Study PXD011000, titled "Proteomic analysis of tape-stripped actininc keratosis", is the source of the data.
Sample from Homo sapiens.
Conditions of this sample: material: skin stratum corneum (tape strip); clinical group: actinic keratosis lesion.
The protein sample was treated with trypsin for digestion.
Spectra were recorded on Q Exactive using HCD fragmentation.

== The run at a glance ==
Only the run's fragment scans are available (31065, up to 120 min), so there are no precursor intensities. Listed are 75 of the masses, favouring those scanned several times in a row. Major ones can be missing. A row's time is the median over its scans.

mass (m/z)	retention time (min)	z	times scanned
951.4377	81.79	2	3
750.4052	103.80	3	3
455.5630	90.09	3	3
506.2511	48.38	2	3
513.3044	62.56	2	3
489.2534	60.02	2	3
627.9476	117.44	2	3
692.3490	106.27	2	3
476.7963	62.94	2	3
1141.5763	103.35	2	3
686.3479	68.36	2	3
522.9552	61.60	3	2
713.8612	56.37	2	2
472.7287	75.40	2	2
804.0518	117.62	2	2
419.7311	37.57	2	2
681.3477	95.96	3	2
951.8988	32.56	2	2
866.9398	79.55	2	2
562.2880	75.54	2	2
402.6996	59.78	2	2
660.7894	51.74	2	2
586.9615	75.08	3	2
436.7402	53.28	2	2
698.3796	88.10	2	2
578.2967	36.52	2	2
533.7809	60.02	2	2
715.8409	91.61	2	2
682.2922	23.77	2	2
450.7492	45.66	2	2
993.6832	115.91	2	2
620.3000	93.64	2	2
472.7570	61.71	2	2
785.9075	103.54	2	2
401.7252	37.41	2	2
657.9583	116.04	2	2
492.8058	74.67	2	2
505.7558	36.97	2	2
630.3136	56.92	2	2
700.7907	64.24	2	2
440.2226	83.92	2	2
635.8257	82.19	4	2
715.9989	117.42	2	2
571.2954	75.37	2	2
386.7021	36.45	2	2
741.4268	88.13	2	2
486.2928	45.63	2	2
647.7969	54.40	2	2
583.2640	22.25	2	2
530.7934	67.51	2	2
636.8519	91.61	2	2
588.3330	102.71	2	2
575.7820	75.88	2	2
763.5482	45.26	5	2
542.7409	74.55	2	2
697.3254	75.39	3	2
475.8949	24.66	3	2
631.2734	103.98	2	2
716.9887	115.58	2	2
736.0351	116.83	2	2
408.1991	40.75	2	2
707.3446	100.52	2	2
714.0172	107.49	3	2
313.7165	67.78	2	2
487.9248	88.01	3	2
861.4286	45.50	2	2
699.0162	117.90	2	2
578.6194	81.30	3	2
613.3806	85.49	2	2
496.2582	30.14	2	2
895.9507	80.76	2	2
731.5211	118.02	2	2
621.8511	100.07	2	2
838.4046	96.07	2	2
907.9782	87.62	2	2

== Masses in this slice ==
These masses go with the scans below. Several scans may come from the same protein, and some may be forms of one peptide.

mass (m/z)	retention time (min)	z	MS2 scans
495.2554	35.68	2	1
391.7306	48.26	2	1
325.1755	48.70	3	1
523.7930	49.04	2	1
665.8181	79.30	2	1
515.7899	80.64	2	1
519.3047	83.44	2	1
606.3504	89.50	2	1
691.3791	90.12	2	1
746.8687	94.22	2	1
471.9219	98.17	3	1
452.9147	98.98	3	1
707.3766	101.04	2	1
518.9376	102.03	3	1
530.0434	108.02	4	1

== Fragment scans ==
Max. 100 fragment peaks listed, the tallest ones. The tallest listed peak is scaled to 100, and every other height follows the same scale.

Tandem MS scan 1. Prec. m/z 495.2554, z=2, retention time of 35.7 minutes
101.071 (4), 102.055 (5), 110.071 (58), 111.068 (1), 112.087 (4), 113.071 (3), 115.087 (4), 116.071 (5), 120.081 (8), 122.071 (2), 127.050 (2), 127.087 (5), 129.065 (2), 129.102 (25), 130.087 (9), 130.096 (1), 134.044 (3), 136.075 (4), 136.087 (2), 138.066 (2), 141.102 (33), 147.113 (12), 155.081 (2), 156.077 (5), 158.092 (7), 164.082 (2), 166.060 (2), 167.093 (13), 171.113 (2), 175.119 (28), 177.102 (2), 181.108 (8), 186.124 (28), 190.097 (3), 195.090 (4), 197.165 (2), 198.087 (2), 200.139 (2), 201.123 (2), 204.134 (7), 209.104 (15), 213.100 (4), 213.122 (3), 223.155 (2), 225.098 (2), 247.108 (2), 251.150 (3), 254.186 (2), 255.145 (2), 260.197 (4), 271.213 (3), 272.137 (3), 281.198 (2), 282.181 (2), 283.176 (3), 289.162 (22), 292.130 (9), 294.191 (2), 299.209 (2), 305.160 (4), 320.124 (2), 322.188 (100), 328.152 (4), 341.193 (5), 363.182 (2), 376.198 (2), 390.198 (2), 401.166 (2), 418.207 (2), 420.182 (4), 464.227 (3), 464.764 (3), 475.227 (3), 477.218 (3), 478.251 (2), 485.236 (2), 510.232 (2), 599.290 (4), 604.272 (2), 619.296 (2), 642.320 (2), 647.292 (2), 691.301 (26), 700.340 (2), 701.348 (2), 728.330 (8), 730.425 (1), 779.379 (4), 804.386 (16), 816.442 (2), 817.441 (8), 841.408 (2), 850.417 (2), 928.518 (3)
Putative peptide: (+57.02)-KLSEADNR [80%]; else K(+57.02)LSEADNR [10%]
The site of the modification is ambiguous.
From: Translocon-associated protein subunit gamma (SSR3, Q9UNL2)
What each peak is (top candidate):
102.06	imm E
112.09	imm R-NH3
158.09	y1-NH3
175.12	y1
186.12	b1
271.21	a2
272.14	y2-NH3
281.20	b2-H2O
282.18	b2-NH3
289.16	y2
299.21	b2
475.23	y4
604.27	y5
691.30	y6
701.35	b6
804.39	y7

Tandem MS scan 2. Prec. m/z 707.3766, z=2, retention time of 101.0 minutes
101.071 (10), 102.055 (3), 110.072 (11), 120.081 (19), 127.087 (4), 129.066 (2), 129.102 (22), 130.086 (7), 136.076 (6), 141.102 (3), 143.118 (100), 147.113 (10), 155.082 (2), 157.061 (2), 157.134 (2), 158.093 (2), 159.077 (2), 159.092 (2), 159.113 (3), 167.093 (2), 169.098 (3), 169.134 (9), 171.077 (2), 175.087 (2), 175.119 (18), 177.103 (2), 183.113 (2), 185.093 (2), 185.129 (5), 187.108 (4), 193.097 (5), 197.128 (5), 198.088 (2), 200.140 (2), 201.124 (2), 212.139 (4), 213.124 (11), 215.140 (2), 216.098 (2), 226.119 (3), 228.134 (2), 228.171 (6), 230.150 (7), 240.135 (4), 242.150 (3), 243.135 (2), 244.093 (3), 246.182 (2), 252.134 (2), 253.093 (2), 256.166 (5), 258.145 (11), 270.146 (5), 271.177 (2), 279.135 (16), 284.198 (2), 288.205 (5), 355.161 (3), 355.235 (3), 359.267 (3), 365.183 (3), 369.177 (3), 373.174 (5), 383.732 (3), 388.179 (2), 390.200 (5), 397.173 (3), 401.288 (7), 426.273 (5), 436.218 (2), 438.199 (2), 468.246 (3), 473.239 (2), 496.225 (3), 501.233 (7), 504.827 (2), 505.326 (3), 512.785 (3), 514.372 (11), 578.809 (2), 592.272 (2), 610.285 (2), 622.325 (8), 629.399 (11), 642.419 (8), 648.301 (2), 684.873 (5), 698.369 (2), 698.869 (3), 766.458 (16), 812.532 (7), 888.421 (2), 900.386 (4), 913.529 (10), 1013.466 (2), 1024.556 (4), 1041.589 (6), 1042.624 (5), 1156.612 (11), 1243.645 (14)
Putative peptide: (+57.02)-LSDQFHDILIR [85%]
From: Programmed cell death protein 6 (PDCD6, O75340)
What each peak is:
101.07	imm Q
110.07	imm H
120.08	imm F
143.12	a1
158.09	y1-NH3
175.12	y1
216.10	internal DQ-CO
230.15	a2
240.14	b2-H2O
244.09	internal DQ
253.09	internal HD
258.15	b2
271.18	y2-NH3
288.21	y2
355.16	b3-H2O
373.17	b3
383.73	y6^2
401.29	y3
473.24	a4
501.23	b4
512.79	y8-NH3^2
514.37	y4
578.81	y9^2
622.33	y10^2
629.40	y5
648.30	b5
698.37	precursor-H2O^2
698.87	precursor-NH3^2
766.46	y6
900.39	b7
913.53	y7
1013.47	b8
1024.56	y8-NH3
1041.59	y8
1156.61	y9
1243.65	y10

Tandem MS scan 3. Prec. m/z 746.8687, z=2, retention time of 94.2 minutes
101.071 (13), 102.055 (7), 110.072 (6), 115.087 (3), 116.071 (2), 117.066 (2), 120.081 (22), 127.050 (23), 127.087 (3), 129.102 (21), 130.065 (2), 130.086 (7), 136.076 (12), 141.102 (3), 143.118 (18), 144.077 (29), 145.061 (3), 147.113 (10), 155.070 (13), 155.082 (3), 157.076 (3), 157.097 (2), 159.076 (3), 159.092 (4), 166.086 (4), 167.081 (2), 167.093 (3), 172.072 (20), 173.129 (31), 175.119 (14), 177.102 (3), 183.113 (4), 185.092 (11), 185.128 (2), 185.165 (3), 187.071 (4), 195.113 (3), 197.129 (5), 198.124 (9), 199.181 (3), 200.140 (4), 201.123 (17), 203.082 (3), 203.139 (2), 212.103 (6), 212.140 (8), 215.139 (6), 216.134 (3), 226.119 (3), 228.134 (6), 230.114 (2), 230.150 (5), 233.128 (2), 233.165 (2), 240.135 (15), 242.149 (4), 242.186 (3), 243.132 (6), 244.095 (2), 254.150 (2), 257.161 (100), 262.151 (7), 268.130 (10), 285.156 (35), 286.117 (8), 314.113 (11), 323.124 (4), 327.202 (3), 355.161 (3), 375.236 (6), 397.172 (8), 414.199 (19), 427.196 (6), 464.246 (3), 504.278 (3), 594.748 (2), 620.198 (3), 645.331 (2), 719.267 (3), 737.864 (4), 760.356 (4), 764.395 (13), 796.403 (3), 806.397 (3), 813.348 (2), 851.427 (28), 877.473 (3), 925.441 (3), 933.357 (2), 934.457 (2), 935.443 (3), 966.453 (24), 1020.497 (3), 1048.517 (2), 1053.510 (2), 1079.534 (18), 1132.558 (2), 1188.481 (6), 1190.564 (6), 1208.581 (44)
Putative peptide: (+57.02)-NIEIDSPYEISR [85%]
From: Dolichyl-diphosphooligosaccharide--protein glycosyltransferase subunit 1 (RPN1, P04843)
What each peak is:
102.06	imm E
136.08	imm Y
144.08	a1
157.10	internal SP-CO
167.08	internal SP-H2O
172.07	b1
173.13	internal IS-CO
175.12	y1
183.11	internal IS-H2O
185.09	internal SP
201.12	internal IS
215.14	internal IE-CO
243.13	internal IE
257.16	a2
262.15	y2
268.13	b2-NH3
285.16	b2
375.24	y3
397.17	b3-NH3
414.20	b3
504.28	y4
737.86	precursor-H2O^2
764.40	y6
851.43	y7
966.45	y8
1079.53	y9
1190.56	y10-H2O
1208.58	y10

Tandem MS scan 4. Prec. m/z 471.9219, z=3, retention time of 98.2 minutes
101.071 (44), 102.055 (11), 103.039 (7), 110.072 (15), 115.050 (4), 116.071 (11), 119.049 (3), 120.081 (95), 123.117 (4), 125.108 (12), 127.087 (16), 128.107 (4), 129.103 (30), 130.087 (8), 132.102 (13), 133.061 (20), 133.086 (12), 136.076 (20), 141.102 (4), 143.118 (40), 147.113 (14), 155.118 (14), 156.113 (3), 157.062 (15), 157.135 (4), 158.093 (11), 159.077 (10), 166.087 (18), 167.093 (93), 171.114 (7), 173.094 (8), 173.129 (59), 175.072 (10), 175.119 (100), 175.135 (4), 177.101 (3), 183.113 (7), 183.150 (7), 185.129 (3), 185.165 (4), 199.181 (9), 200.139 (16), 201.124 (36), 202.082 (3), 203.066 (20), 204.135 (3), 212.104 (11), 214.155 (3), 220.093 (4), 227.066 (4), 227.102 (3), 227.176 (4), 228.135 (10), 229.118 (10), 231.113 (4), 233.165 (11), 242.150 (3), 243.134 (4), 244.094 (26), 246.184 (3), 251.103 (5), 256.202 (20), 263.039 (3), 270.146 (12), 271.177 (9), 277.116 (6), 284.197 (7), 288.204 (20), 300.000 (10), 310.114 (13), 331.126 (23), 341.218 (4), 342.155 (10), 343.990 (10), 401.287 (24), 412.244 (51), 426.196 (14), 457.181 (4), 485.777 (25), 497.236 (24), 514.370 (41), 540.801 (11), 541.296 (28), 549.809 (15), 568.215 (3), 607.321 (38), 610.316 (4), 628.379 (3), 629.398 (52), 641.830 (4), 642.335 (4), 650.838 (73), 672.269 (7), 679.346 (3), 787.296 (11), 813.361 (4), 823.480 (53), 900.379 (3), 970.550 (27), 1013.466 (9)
Same neutral mass as scan 2, in a different charge state, but 3 min earlier. A modification may sit on another residue here, which would move the fragments between the two sites. Recurring here: scan 2's b7, b8, y1, y2, y3, y4 and y5.
Putative peptide: LSDQFH(+57.02)DILIR [90%]
From: Programmed cell death protein 6 (PDCD6, O75340)
What each peak is:
101.07	imm Q
110.07	imm H
120.08	imm F
158.09	y1-NH3
173.13	a2
175.07	internal SD-CO
175.12	y1
183.11	b2-H2O
199.18	internal IL-CO
201.12	b2
203.07	internal SD
227.18	internal IL
229.12	internal DI
244.09	internal DQ
271.18	y2-NH3
288.20	y2
310.11	internal H(+57.02)D
331.13	internal SDQ
342.16	internal FH(+57.02)
401.29	y3
412.24	y6^2
426.20	b4-H2O
457.18	internal FH(+57.02)D
485.78	y7^2
514.37	y4
540.80	y8-H2O^2
541.30	y8-NH3^2
549.81	y8^2
607.32	y9^2
629.40	y5
641.83	y10-H2O^2
642.34	y10-H2O^2 isotope
650.84	y10^2
823.48	y6
900.38	b7
970.55	y7
1013.47	b8

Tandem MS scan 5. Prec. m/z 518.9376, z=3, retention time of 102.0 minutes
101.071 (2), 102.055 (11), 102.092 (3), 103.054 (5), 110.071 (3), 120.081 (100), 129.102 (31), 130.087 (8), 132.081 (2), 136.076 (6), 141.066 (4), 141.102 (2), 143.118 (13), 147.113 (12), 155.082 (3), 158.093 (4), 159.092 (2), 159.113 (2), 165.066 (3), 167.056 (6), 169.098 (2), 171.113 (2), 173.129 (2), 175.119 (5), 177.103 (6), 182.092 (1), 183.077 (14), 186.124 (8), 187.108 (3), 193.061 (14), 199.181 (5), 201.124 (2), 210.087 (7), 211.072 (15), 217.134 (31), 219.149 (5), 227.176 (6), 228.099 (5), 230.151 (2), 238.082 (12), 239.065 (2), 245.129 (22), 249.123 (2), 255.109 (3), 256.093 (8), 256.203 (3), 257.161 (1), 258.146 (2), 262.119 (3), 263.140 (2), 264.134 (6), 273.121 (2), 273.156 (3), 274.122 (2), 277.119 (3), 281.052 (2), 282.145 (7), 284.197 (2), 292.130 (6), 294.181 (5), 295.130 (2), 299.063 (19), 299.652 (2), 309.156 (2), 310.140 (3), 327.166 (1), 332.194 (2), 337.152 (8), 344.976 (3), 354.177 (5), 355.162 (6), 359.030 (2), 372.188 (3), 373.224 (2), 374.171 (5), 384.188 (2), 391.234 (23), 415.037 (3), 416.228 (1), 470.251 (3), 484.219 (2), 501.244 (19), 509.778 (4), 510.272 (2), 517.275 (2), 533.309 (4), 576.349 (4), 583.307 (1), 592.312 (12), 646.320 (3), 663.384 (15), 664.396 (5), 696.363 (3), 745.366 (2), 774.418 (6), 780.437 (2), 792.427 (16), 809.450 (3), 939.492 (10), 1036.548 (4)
Putative peptide: (+57.02)-QSVFPFESGKPFK [70%]
From: Galectin-3 (LGALS3, P17931), if the peptide is right
What each peak is:
101.07	imm Q
102.06	imm E
120.08	imm F
129.10	y1-H2O
130.09	y1-NH3
147.11	y1
158.09	a1
159.11	internal SV-CO
169.10	internal SV-H2O
186.12	internal GK
187.11	internal SV
217.13	internal FP-CO
245.13	internal FP
249.12	internal FE-CO
255.11	b2-H2O
256.09	b2-NH3
273.12	b2
273.16	internal SGK
277.12	internal FE
294.18	y2
332.19	y6^2
354.18	b3-H2O
355.16	b3-NH3
372.19	b3
373.22	y3-H2O
374.17	internal PFE
391.23	y3
470.25	y8^2
501.24	b4-H2O
576.35	y5
583.31	y10-H2O^2
592.31	y10^2
646.32	internal PFESGK
663.38	y6
745.37	b6-H2O
774.42	y7-H2O
792.43	y7
939.49	y8
1036.55	y9

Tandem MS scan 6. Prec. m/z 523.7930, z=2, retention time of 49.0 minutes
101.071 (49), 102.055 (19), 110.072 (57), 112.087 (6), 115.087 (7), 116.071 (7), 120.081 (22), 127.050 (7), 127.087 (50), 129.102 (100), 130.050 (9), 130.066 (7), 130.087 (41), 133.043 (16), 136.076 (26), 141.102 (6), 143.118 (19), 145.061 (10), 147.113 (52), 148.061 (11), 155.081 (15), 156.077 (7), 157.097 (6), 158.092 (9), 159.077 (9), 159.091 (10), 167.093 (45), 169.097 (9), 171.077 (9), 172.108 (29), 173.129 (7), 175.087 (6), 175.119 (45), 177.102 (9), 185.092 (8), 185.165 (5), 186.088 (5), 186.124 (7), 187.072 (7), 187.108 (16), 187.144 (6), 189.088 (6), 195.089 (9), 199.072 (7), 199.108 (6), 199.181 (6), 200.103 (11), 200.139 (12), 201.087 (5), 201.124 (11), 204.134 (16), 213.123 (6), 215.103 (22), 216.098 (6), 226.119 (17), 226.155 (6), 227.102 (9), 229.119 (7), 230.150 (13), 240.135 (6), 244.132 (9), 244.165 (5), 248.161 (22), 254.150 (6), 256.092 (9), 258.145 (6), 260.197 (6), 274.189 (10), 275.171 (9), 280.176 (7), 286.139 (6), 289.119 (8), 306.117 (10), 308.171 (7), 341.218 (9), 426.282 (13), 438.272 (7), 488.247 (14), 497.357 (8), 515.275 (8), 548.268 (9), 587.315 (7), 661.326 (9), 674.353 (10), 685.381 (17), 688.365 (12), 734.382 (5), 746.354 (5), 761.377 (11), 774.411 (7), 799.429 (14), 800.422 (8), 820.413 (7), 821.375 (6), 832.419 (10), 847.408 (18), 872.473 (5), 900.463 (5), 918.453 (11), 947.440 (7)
Putative peptide: (+57.02)-RVIVC(+57.02)NTK [35%]
From: Galectin-3 (LGALS3, P17931), if the peptide is right
What each peak is:
112.09	imm R-NH3
129.10	y1-H2O
130.09	y1-NH3
133.04	imm C(cam)
147.11	y1
230.15	y2-H2O
248.16	y2
426.28	b3
515.28	precursor-NH3^2
685.38	b5
734.38	y6
799.43	b6
872.47	a7
900.46	b7

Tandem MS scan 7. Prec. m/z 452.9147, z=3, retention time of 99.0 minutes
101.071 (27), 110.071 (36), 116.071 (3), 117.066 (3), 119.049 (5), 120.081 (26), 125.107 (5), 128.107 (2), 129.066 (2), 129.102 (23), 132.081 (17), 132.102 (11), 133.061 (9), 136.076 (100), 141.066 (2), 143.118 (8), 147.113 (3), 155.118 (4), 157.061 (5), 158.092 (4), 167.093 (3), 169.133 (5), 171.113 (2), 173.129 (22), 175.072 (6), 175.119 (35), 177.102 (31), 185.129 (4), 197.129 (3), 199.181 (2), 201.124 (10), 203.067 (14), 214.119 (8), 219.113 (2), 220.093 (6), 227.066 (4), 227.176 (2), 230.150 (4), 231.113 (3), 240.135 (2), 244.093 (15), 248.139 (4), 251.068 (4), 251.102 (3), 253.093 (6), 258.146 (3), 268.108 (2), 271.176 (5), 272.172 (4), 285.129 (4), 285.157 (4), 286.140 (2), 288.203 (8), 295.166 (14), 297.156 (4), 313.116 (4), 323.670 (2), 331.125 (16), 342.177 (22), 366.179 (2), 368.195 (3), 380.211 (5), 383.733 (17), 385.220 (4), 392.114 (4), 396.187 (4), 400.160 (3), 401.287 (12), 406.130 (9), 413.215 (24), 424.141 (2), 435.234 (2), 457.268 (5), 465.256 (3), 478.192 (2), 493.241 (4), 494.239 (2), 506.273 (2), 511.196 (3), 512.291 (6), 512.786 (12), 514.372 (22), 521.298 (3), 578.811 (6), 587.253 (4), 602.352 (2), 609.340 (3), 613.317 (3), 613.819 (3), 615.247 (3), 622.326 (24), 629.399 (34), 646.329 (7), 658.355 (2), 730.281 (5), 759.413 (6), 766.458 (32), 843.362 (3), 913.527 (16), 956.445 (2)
Relative to scan 2, this peptide measures about 57.02 Da lighter. Shared peaks include scan 2's y3, y4, y5, y6, y6^2, y7, y9^2 and y10^2. Shifted by that mass: that scan's b2 to 201.12, b7 to 843.36, b8 to 956.45.
Putative peptide: LSDQFHDILIR [99%]
From: Programmed cell death protein 6 (PDCD6, O75340)
What each peak is:
101.07	imm Q
110.07	imm H
120.08	imm F
158.09	y1-NH3
173.13	a2
175.12	y1
201.12	b2
271.18	y2-NH3
288.20	y2
313.12	internal SDQ-H2O
331.13	internal SDQ
366.18	internal HDI
383.73	y6^2
400.16	internal FHD
401.29	y3
457.27	y7^2
478.19	internal SDQF
512.29	y8-H2O^2
512.79	y8-NH3^2
514.37	y4
521.30	y8^2
578.81	y9^2
613.32	y10-H2O^2
613.82	y10-NH3^2
622.33	y10^2
629.40	y5
766.46	y6
843.36	b7
913.53	y7
956.45	b8

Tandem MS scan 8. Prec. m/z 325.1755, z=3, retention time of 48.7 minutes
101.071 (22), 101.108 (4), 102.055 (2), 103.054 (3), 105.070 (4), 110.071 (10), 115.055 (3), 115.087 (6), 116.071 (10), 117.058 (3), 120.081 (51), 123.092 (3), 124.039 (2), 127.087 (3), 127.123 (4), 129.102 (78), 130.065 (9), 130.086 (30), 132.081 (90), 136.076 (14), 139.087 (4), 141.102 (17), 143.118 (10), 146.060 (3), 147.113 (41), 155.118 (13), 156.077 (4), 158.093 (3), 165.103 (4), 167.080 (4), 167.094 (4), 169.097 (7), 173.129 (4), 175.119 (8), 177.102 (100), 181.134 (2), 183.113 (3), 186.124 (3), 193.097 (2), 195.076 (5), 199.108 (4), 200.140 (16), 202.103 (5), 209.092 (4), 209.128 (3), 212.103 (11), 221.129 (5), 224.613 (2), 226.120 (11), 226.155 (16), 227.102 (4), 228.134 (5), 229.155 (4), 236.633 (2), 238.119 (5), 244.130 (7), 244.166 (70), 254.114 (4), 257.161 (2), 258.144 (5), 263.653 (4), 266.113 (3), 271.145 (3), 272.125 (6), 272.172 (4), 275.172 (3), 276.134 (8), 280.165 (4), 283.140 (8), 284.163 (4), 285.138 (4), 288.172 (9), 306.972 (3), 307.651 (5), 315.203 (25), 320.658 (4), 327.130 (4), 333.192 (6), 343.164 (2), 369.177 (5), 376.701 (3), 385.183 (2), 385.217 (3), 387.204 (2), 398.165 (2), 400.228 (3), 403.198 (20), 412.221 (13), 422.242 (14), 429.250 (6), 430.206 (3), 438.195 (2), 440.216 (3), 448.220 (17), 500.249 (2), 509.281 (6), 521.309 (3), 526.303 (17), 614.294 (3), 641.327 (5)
Putative peptide: (+57.02)-FKDPNAPK [90%]
From: High mobility group protein B1 (HMGB1, P09429) (or a close relative)
What each peak is:
101.11	imm K
120.08	imm F
129.10	y1-H2O
130.09	y1-NH3
147.11	y1
158.09	b2-H2O^2
177.10	a1
224.61	b3^2
226.16	y2-H2O
244.17	y2
263.65	y5^2
283.14	internal PNA
315.20	y3
327.13	internal DPN
333.19	b2
376.70	y7-NH3^2
385.22	y7^2
398.17	internal DPNA
412.22	y4-NH3
429.25	y4
430.21	b3-H2O
448.22	b3
526.30	y5
641.33	y6

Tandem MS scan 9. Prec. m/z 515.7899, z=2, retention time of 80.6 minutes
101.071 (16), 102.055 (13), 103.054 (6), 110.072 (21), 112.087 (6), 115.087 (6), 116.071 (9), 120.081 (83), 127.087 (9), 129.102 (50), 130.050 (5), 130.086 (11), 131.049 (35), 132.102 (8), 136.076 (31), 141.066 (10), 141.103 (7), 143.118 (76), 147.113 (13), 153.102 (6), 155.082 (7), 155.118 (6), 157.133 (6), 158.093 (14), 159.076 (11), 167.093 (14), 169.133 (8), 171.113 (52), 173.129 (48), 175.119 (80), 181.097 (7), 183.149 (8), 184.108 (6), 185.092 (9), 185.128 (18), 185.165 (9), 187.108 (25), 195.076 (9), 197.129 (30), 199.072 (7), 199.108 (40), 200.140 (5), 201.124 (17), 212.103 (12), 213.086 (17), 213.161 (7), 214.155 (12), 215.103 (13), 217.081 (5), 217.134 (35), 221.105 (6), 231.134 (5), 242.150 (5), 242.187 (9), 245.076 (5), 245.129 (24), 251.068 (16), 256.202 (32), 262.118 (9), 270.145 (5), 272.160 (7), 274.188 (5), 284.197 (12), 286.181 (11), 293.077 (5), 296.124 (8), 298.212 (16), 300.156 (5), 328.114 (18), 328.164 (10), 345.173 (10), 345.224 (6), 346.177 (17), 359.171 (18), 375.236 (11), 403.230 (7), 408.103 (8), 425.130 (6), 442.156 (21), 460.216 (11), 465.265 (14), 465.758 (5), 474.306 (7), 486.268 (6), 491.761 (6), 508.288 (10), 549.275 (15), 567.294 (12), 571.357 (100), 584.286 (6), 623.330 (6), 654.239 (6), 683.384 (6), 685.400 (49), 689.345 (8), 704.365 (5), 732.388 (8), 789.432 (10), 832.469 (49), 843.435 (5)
Putative peptide: TPFNPVTVR [99%]
From: Programmed cell death protein 6 (PDCD6, O75340)
What each peak is:
112.09	imm R-NH3
120.08	imm F
158.09	y1-NH3
171.11	a2
175.12	y1
181.10	b2-H2O
199.11	b2
274.19	y2
286.18	y5^2
328.16	b3-H2O
346.18	b3
359.17	internal PFN
375.24	y3
460.22	b4
465.27	y8^2
474.31	y4
571.36	y5
685.40	y6
832.47	y7

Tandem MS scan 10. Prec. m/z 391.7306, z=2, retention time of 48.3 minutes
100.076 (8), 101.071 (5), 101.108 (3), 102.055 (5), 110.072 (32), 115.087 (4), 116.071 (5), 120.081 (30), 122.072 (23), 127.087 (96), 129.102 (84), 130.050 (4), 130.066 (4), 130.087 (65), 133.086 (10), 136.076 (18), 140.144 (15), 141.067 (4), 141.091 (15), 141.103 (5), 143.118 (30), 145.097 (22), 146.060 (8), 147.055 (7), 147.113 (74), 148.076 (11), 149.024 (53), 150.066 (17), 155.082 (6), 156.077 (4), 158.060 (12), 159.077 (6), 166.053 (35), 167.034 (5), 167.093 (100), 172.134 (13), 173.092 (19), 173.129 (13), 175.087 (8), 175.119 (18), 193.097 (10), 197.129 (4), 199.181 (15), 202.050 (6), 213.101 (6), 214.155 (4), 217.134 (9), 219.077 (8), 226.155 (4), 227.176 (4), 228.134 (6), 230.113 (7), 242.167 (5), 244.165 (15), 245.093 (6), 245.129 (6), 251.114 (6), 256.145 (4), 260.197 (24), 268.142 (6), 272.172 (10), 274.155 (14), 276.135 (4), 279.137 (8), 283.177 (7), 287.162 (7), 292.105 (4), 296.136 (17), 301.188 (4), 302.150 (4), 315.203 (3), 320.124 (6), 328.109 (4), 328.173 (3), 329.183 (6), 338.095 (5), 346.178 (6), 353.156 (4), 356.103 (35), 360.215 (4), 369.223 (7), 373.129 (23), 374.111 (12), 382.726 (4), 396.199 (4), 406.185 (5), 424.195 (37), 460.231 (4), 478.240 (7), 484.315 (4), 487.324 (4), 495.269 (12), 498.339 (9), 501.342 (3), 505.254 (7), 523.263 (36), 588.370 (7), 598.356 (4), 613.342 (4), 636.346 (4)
Putative peptide: H(+57.02)TGAVLK [55%]; else (+57.02)-HTGAVLK [35%]
The site of the modification is ambiguous.
From: Dolichyl-diphosphooligosaccharide--protein glycosyltransferase subunit 1 (RPN1, P04843)
What each peak is (top candidate):
101.11	imm K
110.07	imm H
129.10	y1-H2O
130.09	y1-NH3
147.11	y1
167.09	a1
228.13	internal GAV
230.11	internal TGA
244.17	y5^2
260.20	y2
268.14	a2
296.14	b2
329.18	internal TGAV
353.16	b3
382.73	precursor-H2O^2
396.20	a4
406.19	b4-H2O
424.20	b4
487.32	y5
495.27	a5
505.25	b5-H2O
523.26	b5
588.37	y6
636.35	b6

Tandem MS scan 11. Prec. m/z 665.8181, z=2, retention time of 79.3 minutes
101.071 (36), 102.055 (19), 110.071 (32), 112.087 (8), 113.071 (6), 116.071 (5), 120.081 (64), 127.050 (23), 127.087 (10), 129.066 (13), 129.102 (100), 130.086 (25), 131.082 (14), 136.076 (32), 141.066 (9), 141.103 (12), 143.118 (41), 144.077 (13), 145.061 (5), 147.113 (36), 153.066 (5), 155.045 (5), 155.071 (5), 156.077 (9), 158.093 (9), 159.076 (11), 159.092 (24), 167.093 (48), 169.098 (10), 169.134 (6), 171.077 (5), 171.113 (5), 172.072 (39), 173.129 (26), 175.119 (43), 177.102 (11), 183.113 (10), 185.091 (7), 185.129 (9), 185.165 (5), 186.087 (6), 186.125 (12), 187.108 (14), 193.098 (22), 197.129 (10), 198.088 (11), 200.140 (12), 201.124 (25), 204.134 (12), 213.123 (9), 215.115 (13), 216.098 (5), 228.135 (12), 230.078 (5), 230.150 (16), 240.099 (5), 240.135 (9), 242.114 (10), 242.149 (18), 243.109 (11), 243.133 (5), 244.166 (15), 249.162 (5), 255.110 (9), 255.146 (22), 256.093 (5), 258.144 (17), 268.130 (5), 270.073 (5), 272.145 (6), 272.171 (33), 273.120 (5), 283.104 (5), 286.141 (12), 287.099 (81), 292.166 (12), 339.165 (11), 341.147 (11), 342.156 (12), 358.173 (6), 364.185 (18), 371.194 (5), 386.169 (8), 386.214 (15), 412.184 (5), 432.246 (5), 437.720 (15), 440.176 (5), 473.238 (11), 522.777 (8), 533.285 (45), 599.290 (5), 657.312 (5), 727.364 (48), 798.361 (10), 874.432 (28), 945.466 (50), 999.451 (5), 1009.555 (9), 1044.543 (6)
Putative peptide: GNDVAFH(+57.02)FNPR [90%]
From: Galectin-3 (LGALS3, P17931)
What each peak is:
110.07	imm H
112.09	imm R-NH3
120.08	imm F
144.08	a2
155.05	b2-NH3
158.09	y1-NH3
172.07	b2
175.12	y1
255.15	y2-NH3
270.07	b3-NH3
272.17	y2
286.14	internal DVA
287.10	b3
358.17	a4
364.19	y5^2
386.17	b4
386.21	y3
437.72	y6^2
440.18	b5-NH3
473.24	y7^2
522.78	y8^2
533.29	y4
657.31	precursor-NH3^2
727.36	y5
798.36	b7
874.43	y6
945.47	y7
1044.54	y8

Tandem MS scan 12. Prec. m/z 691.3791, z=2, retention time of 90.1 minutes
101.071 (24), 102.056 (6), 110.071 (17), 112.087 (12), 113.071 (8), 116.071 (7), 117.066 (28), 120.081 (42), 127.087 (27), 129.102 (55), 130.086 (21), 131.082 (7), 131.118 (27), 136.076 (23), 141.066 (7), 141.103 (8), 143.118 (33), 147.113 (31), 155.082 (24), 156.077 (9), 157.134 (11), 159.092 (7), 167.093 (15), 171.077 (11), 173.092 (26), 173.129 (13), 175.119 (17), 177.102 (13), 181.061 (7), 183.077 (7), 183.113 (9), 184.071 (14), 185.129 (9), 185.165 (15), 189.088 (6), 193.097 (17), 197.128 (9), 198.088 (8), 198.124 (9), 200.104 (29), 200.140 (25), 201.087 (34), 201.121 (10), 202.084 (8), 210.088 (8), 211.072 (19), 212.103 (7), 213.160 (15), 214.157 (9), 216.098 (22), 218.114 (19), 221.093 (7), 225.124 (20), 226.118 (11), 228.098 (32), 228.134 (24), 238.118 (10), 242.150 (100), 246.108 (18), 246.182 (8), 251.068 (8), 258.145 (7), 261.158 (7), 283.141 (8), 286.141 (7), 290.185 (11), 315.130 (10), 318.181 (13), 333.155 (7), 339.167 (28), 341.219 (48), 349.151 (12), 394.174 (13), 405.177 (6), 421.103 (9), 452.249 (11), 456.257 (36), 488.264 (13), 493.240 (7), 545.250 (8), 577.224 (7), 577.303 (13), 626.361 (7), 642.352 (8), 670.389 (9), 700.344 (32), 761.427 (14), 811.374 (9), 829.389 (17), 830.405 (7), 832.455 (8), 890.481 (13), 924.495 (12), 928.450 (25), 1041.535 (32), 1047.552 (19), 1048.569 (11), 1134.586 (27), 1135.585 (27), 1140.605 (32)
Putative peptide: IQVLVEPDH(+57.02)FK [75%]
From: Galectin-3 (LGALS3, P17931), if the peptide is right
What each peak is:
101.07	imm Q
102.06	imm E
110.07	imm H
120.08	imm F
129.10	y1-H2O
130.09	y1-NH3
147.11	y1
214.16	a2
225.12	b2-NH3
242.15	b2
341.22	b3
488.26	y3
700.34	y5
811.37	y6-H2O
829.39	y6
928.45	y7
1041.54	y8
1140.61	y9

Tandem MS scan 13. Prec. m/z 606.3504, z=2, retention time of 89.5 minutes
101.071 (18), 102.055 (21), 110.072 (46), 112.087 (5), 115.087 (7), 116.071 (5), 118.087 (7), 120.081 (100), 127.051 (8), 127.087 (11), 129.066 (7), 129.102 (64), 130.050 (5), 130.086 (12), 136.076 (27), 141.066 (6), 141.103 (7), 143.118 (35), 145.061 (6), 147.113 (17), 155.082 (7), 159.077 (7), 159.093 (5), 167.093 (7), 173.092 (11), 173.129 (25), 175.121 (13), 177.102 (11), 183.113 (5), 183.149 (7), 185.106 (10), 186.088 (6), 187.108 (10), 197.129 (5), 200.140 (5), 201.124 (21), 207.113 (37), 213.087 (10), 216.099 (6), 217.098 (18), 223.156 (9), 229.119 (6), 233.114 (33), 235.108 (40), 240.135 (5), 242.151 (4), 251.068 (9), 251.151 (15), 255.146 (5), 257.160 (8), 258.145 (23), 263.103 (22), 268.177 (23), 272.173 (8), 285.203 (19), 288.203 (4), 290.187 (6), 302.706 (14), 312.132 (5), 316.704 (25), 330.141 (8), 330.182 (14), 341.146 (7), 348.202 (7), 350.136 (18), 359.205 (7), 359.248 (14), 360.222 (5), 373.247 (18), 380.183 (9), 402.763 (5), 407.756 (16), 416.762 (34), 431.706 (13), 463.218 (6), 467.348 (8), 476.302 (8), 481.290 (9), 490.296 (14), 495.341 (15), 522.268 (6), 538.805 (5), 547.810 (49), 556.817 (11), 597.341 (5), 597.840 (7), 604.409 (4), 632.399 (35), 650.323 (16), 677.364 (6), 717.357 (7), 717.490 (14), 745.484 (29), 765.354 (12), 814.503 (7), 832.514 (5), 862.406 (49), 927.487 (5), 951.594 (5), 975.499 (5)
Putative peptide: KRPIHLSFDV [99%]
From: Arginase-1 (ARG1, P05089)
What each peak is:
110.07	imm H
112.09	imm R-NH3
118.09	y1
120.08	imm F
233.11	y2
268.18	b2-NH3
285.20	b2
316.70	b5^2
348.20	internal PIH
350.14	internal SFD
373.25	b6^2
380.18	y3
407.76	b7-H2O^2
416.76	b7^2
463.22	internal LSFD
467.35	a4
481.29	b8-H2O^2
490.30	b8^2
495.34	b4
538.81	b9-H2O^2
547.81	b9^2
597.34	precursor-H2O^2
597.84	precursor-NH3^2
604.41	a5
632.40	b5
717.36	y6
717.49	a6
745.48	b6
814.50	b7-H2O
832.51	b7
927.49	y8

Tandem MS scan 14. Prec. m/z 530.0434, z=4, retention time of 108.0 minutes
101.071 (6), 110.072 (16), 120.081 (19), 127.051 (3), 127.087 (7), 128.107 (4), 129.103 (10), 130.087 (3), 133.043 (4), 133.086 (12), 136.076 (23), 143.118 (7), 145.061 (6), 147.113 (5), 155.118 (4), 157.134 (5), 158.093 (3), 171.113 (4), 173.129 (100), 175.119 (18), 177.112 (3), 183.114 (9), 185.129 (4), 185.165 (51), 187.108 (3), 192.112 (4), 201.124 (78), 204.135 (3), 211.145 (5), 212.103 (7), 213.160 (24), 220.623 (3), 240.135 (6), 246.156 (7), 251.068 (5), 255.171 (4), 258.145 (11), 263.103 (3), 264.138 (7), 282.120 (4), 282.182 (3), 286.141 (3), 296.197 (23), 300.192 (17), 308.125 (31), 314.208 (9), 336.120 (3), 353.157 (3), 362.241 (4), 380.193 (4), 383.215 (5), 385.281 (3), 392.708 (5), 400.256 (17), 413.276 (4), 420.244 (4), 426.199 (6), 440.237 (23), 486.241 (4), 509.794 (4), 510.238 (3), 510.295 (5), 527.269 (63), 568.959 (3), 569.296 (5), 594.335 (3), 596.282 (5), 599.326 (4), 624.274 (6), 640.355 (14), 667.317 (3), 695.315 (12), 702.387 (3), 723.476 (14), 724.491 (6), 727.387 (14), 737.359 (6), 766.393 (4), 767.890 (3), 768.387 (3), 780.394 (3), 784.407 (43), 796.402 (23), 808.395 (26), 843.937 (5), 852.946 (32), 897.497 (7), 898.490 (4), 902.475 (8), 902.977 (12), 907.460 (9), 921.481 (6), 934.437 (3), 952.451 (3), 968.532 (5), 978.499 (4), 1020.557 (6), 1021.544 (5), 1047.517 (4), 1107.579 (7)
Putative peptide: ISLVLGGDH(+57.02)SLAIGSISGHAR [70%]; else ISLVLGGD(+57.02)HSLAIGSISGHAR [5%]
The site of the modification is ambiguous.
From: Arginase-1 (ARG1, P05089), if the peptide is right
What each peak is (top candidate):
110.07	imm H
127.05	internal GS-H2O
143.12	internal LG-CO
145.06	internal GS
157.13	internal LA-CO
158.09	y1-NH3
171.11	internal LG
173.13	a2
175.12	y1
183.11	b2-H2O
185.13	internal LA
185.17	internal LV-CO
192.11	y3^2
201.12	b2
213.16	internal LV
220.62	y4^2
240.14	internal IGS-H2O
246.16	y2
258.15	internal IGS
264.14	y5^2
282.12	internal H(+57.02)S
282.18	internal SLV-H2O
296.20	b3-H2O
300.19	internal SLV
314.21	b3
353.16	internal SGHA
383.22	y3
385.28	a4
392.71	y8^2
413.28	b4
440.24	y4
510.24	y5-NH3
527.27	y5
568.96	y17^3
569.30	y17^3 isotope
640.36	y6
727.39	y7
766.39	y8-H2O
767.89	y15^2
768.39	y15^2 isotope
784.41	y8
796.40	y16^2
843.94	y17-H2O^2
852.95	y17^2
897.50	y9
902.48	y18^2
902.98	y18^2 isotope
968.53	y10

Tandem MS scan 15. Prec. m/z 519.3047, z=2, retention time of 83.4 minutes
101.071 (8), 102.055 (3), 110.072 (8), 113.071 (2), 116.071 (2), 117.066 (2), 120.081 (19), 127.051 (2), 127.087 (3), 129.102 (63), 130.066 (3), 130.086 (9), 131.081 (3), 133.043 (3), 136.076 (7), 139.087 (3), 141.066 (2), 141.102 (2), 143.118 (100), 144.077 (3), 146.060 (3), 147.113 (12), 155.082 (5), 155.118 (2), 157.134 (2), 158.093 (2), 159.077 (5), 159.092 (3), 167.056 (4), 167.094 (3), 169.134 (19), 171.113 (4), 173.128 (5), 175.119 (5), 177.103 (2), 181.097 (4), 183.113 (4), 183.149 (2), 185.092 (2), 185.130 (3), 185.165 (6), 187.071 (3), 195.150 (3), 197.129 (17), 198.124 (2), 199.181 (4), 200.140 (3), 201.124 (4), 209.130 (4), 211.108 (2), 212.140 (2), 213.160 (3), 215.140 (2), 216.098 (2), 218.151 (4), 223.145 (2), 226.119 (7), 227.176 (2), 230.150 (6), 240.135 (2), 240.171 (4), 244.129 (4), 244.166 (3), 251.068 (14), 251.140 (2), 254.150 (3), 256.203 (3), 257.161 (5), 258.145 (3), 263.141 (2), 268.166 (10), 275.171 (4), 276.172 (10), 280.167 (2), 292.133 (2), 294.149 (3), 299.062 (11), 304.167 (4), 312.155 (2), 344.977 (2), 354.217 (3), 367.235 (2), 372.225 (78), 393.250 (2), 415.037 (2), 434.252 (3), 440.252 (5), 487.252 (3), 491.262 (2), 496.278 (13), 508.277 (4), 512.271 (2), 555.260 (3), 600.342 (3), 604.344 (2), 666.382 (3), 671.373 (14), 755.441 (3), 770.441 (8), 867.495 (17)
Putative peptide: (+57.02)-LPVALDPGAK [90%]
From: Dolichyl-diphosphooligosaccharide--protein glycosyltransferase subunit 1 (RPN1, P04843)
What each peak is:
127.09	internal PG-CO
129.10	y1-H2O
130.09	y1-NH3
143.12	a1
147.11	y1
155.08	internal PG
157.13	internal AL-CO
169.13	internal PV-CO
171.11	b1
185.13	internal AL
197.13	internal PV
200.14	y2-H2O
201.12	y2-NH3
218.15	y2
226.12	internal PGA
240.17	a2
244.13	y5^2
257.16	y3-H2O
258.15	y3-NH3
268.17	b2
275.17	y3
354.22	y4-H2O
367.24	b3
372.23	y4
434.25	y9^2
487.25	y5
496.28	internal PVALD
600.34	y6
666.38	b6
671.37	y7
770.44	y8
867.50	y9

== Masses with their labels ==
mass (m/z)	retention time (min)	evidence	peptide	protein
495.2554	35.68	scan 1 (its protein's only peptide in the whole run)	(+57.02)-KLSEADNR (site uncertain)	SSR3 (rests on one peptide)
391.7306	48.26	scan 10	H(+57.02)TGAVLK (site uncertain)	RPN1
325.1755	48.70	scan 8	(+57.02)-FKDPNAPK	HMGB1 (or a close relative)
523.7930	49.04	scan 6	(+57.02)-RVIVC(+57.02)NTK (only a guess)	LGALS3, if the peptide is right
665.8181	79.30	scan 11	GNDVAFH(+57.02)FNPR	LGALS3
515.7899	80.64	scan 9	TPFNPVTVR	PDCD6
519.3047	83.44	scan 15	(+57.02)-LPVALDPGAK	RPN1
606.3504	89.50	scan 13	KRPIHLSFDV	ARG1
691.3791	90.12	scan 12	IQVLVEPDH(+57.02)FK (uncertain)	LGALS3, if the peptide is right
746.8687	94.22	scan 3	(+57.02)-NIEIDSPYEISR	RPN1
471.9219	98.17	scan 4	LSDQFH(+57.02)DILIR	PDCD6
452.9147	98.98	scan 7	LSDQFHDILIR	PDCD6
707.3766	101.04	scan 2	(+57.02)-LSDQFHDILIR	PDCD6
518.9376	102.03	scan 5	(+57.02)-QSVFPFESGKPFK (uncertain)	LGALS3, if the peptide is right
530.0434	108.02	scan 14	ISLVLGGDH(+57.02)SLAIGSISGHAR (uncertain)	ARG1, if the peptide is right

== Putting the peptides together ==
- Scans 2, 4, 7 and 9: 2 peptides of Programmed cell death protein 6 (PDCD6, O75340). These scans cover residues 58-66 and 126-136 of its 191 residues.
- Scans 3, 10 and 15: 3 peptides of Dolichyl-diphosphooligosaccharide--protein glycosyltransferase subunit 1 (RPN1, P04843). These scans cover residues 117-126, 252-258 and 380-391 of its 607 residues.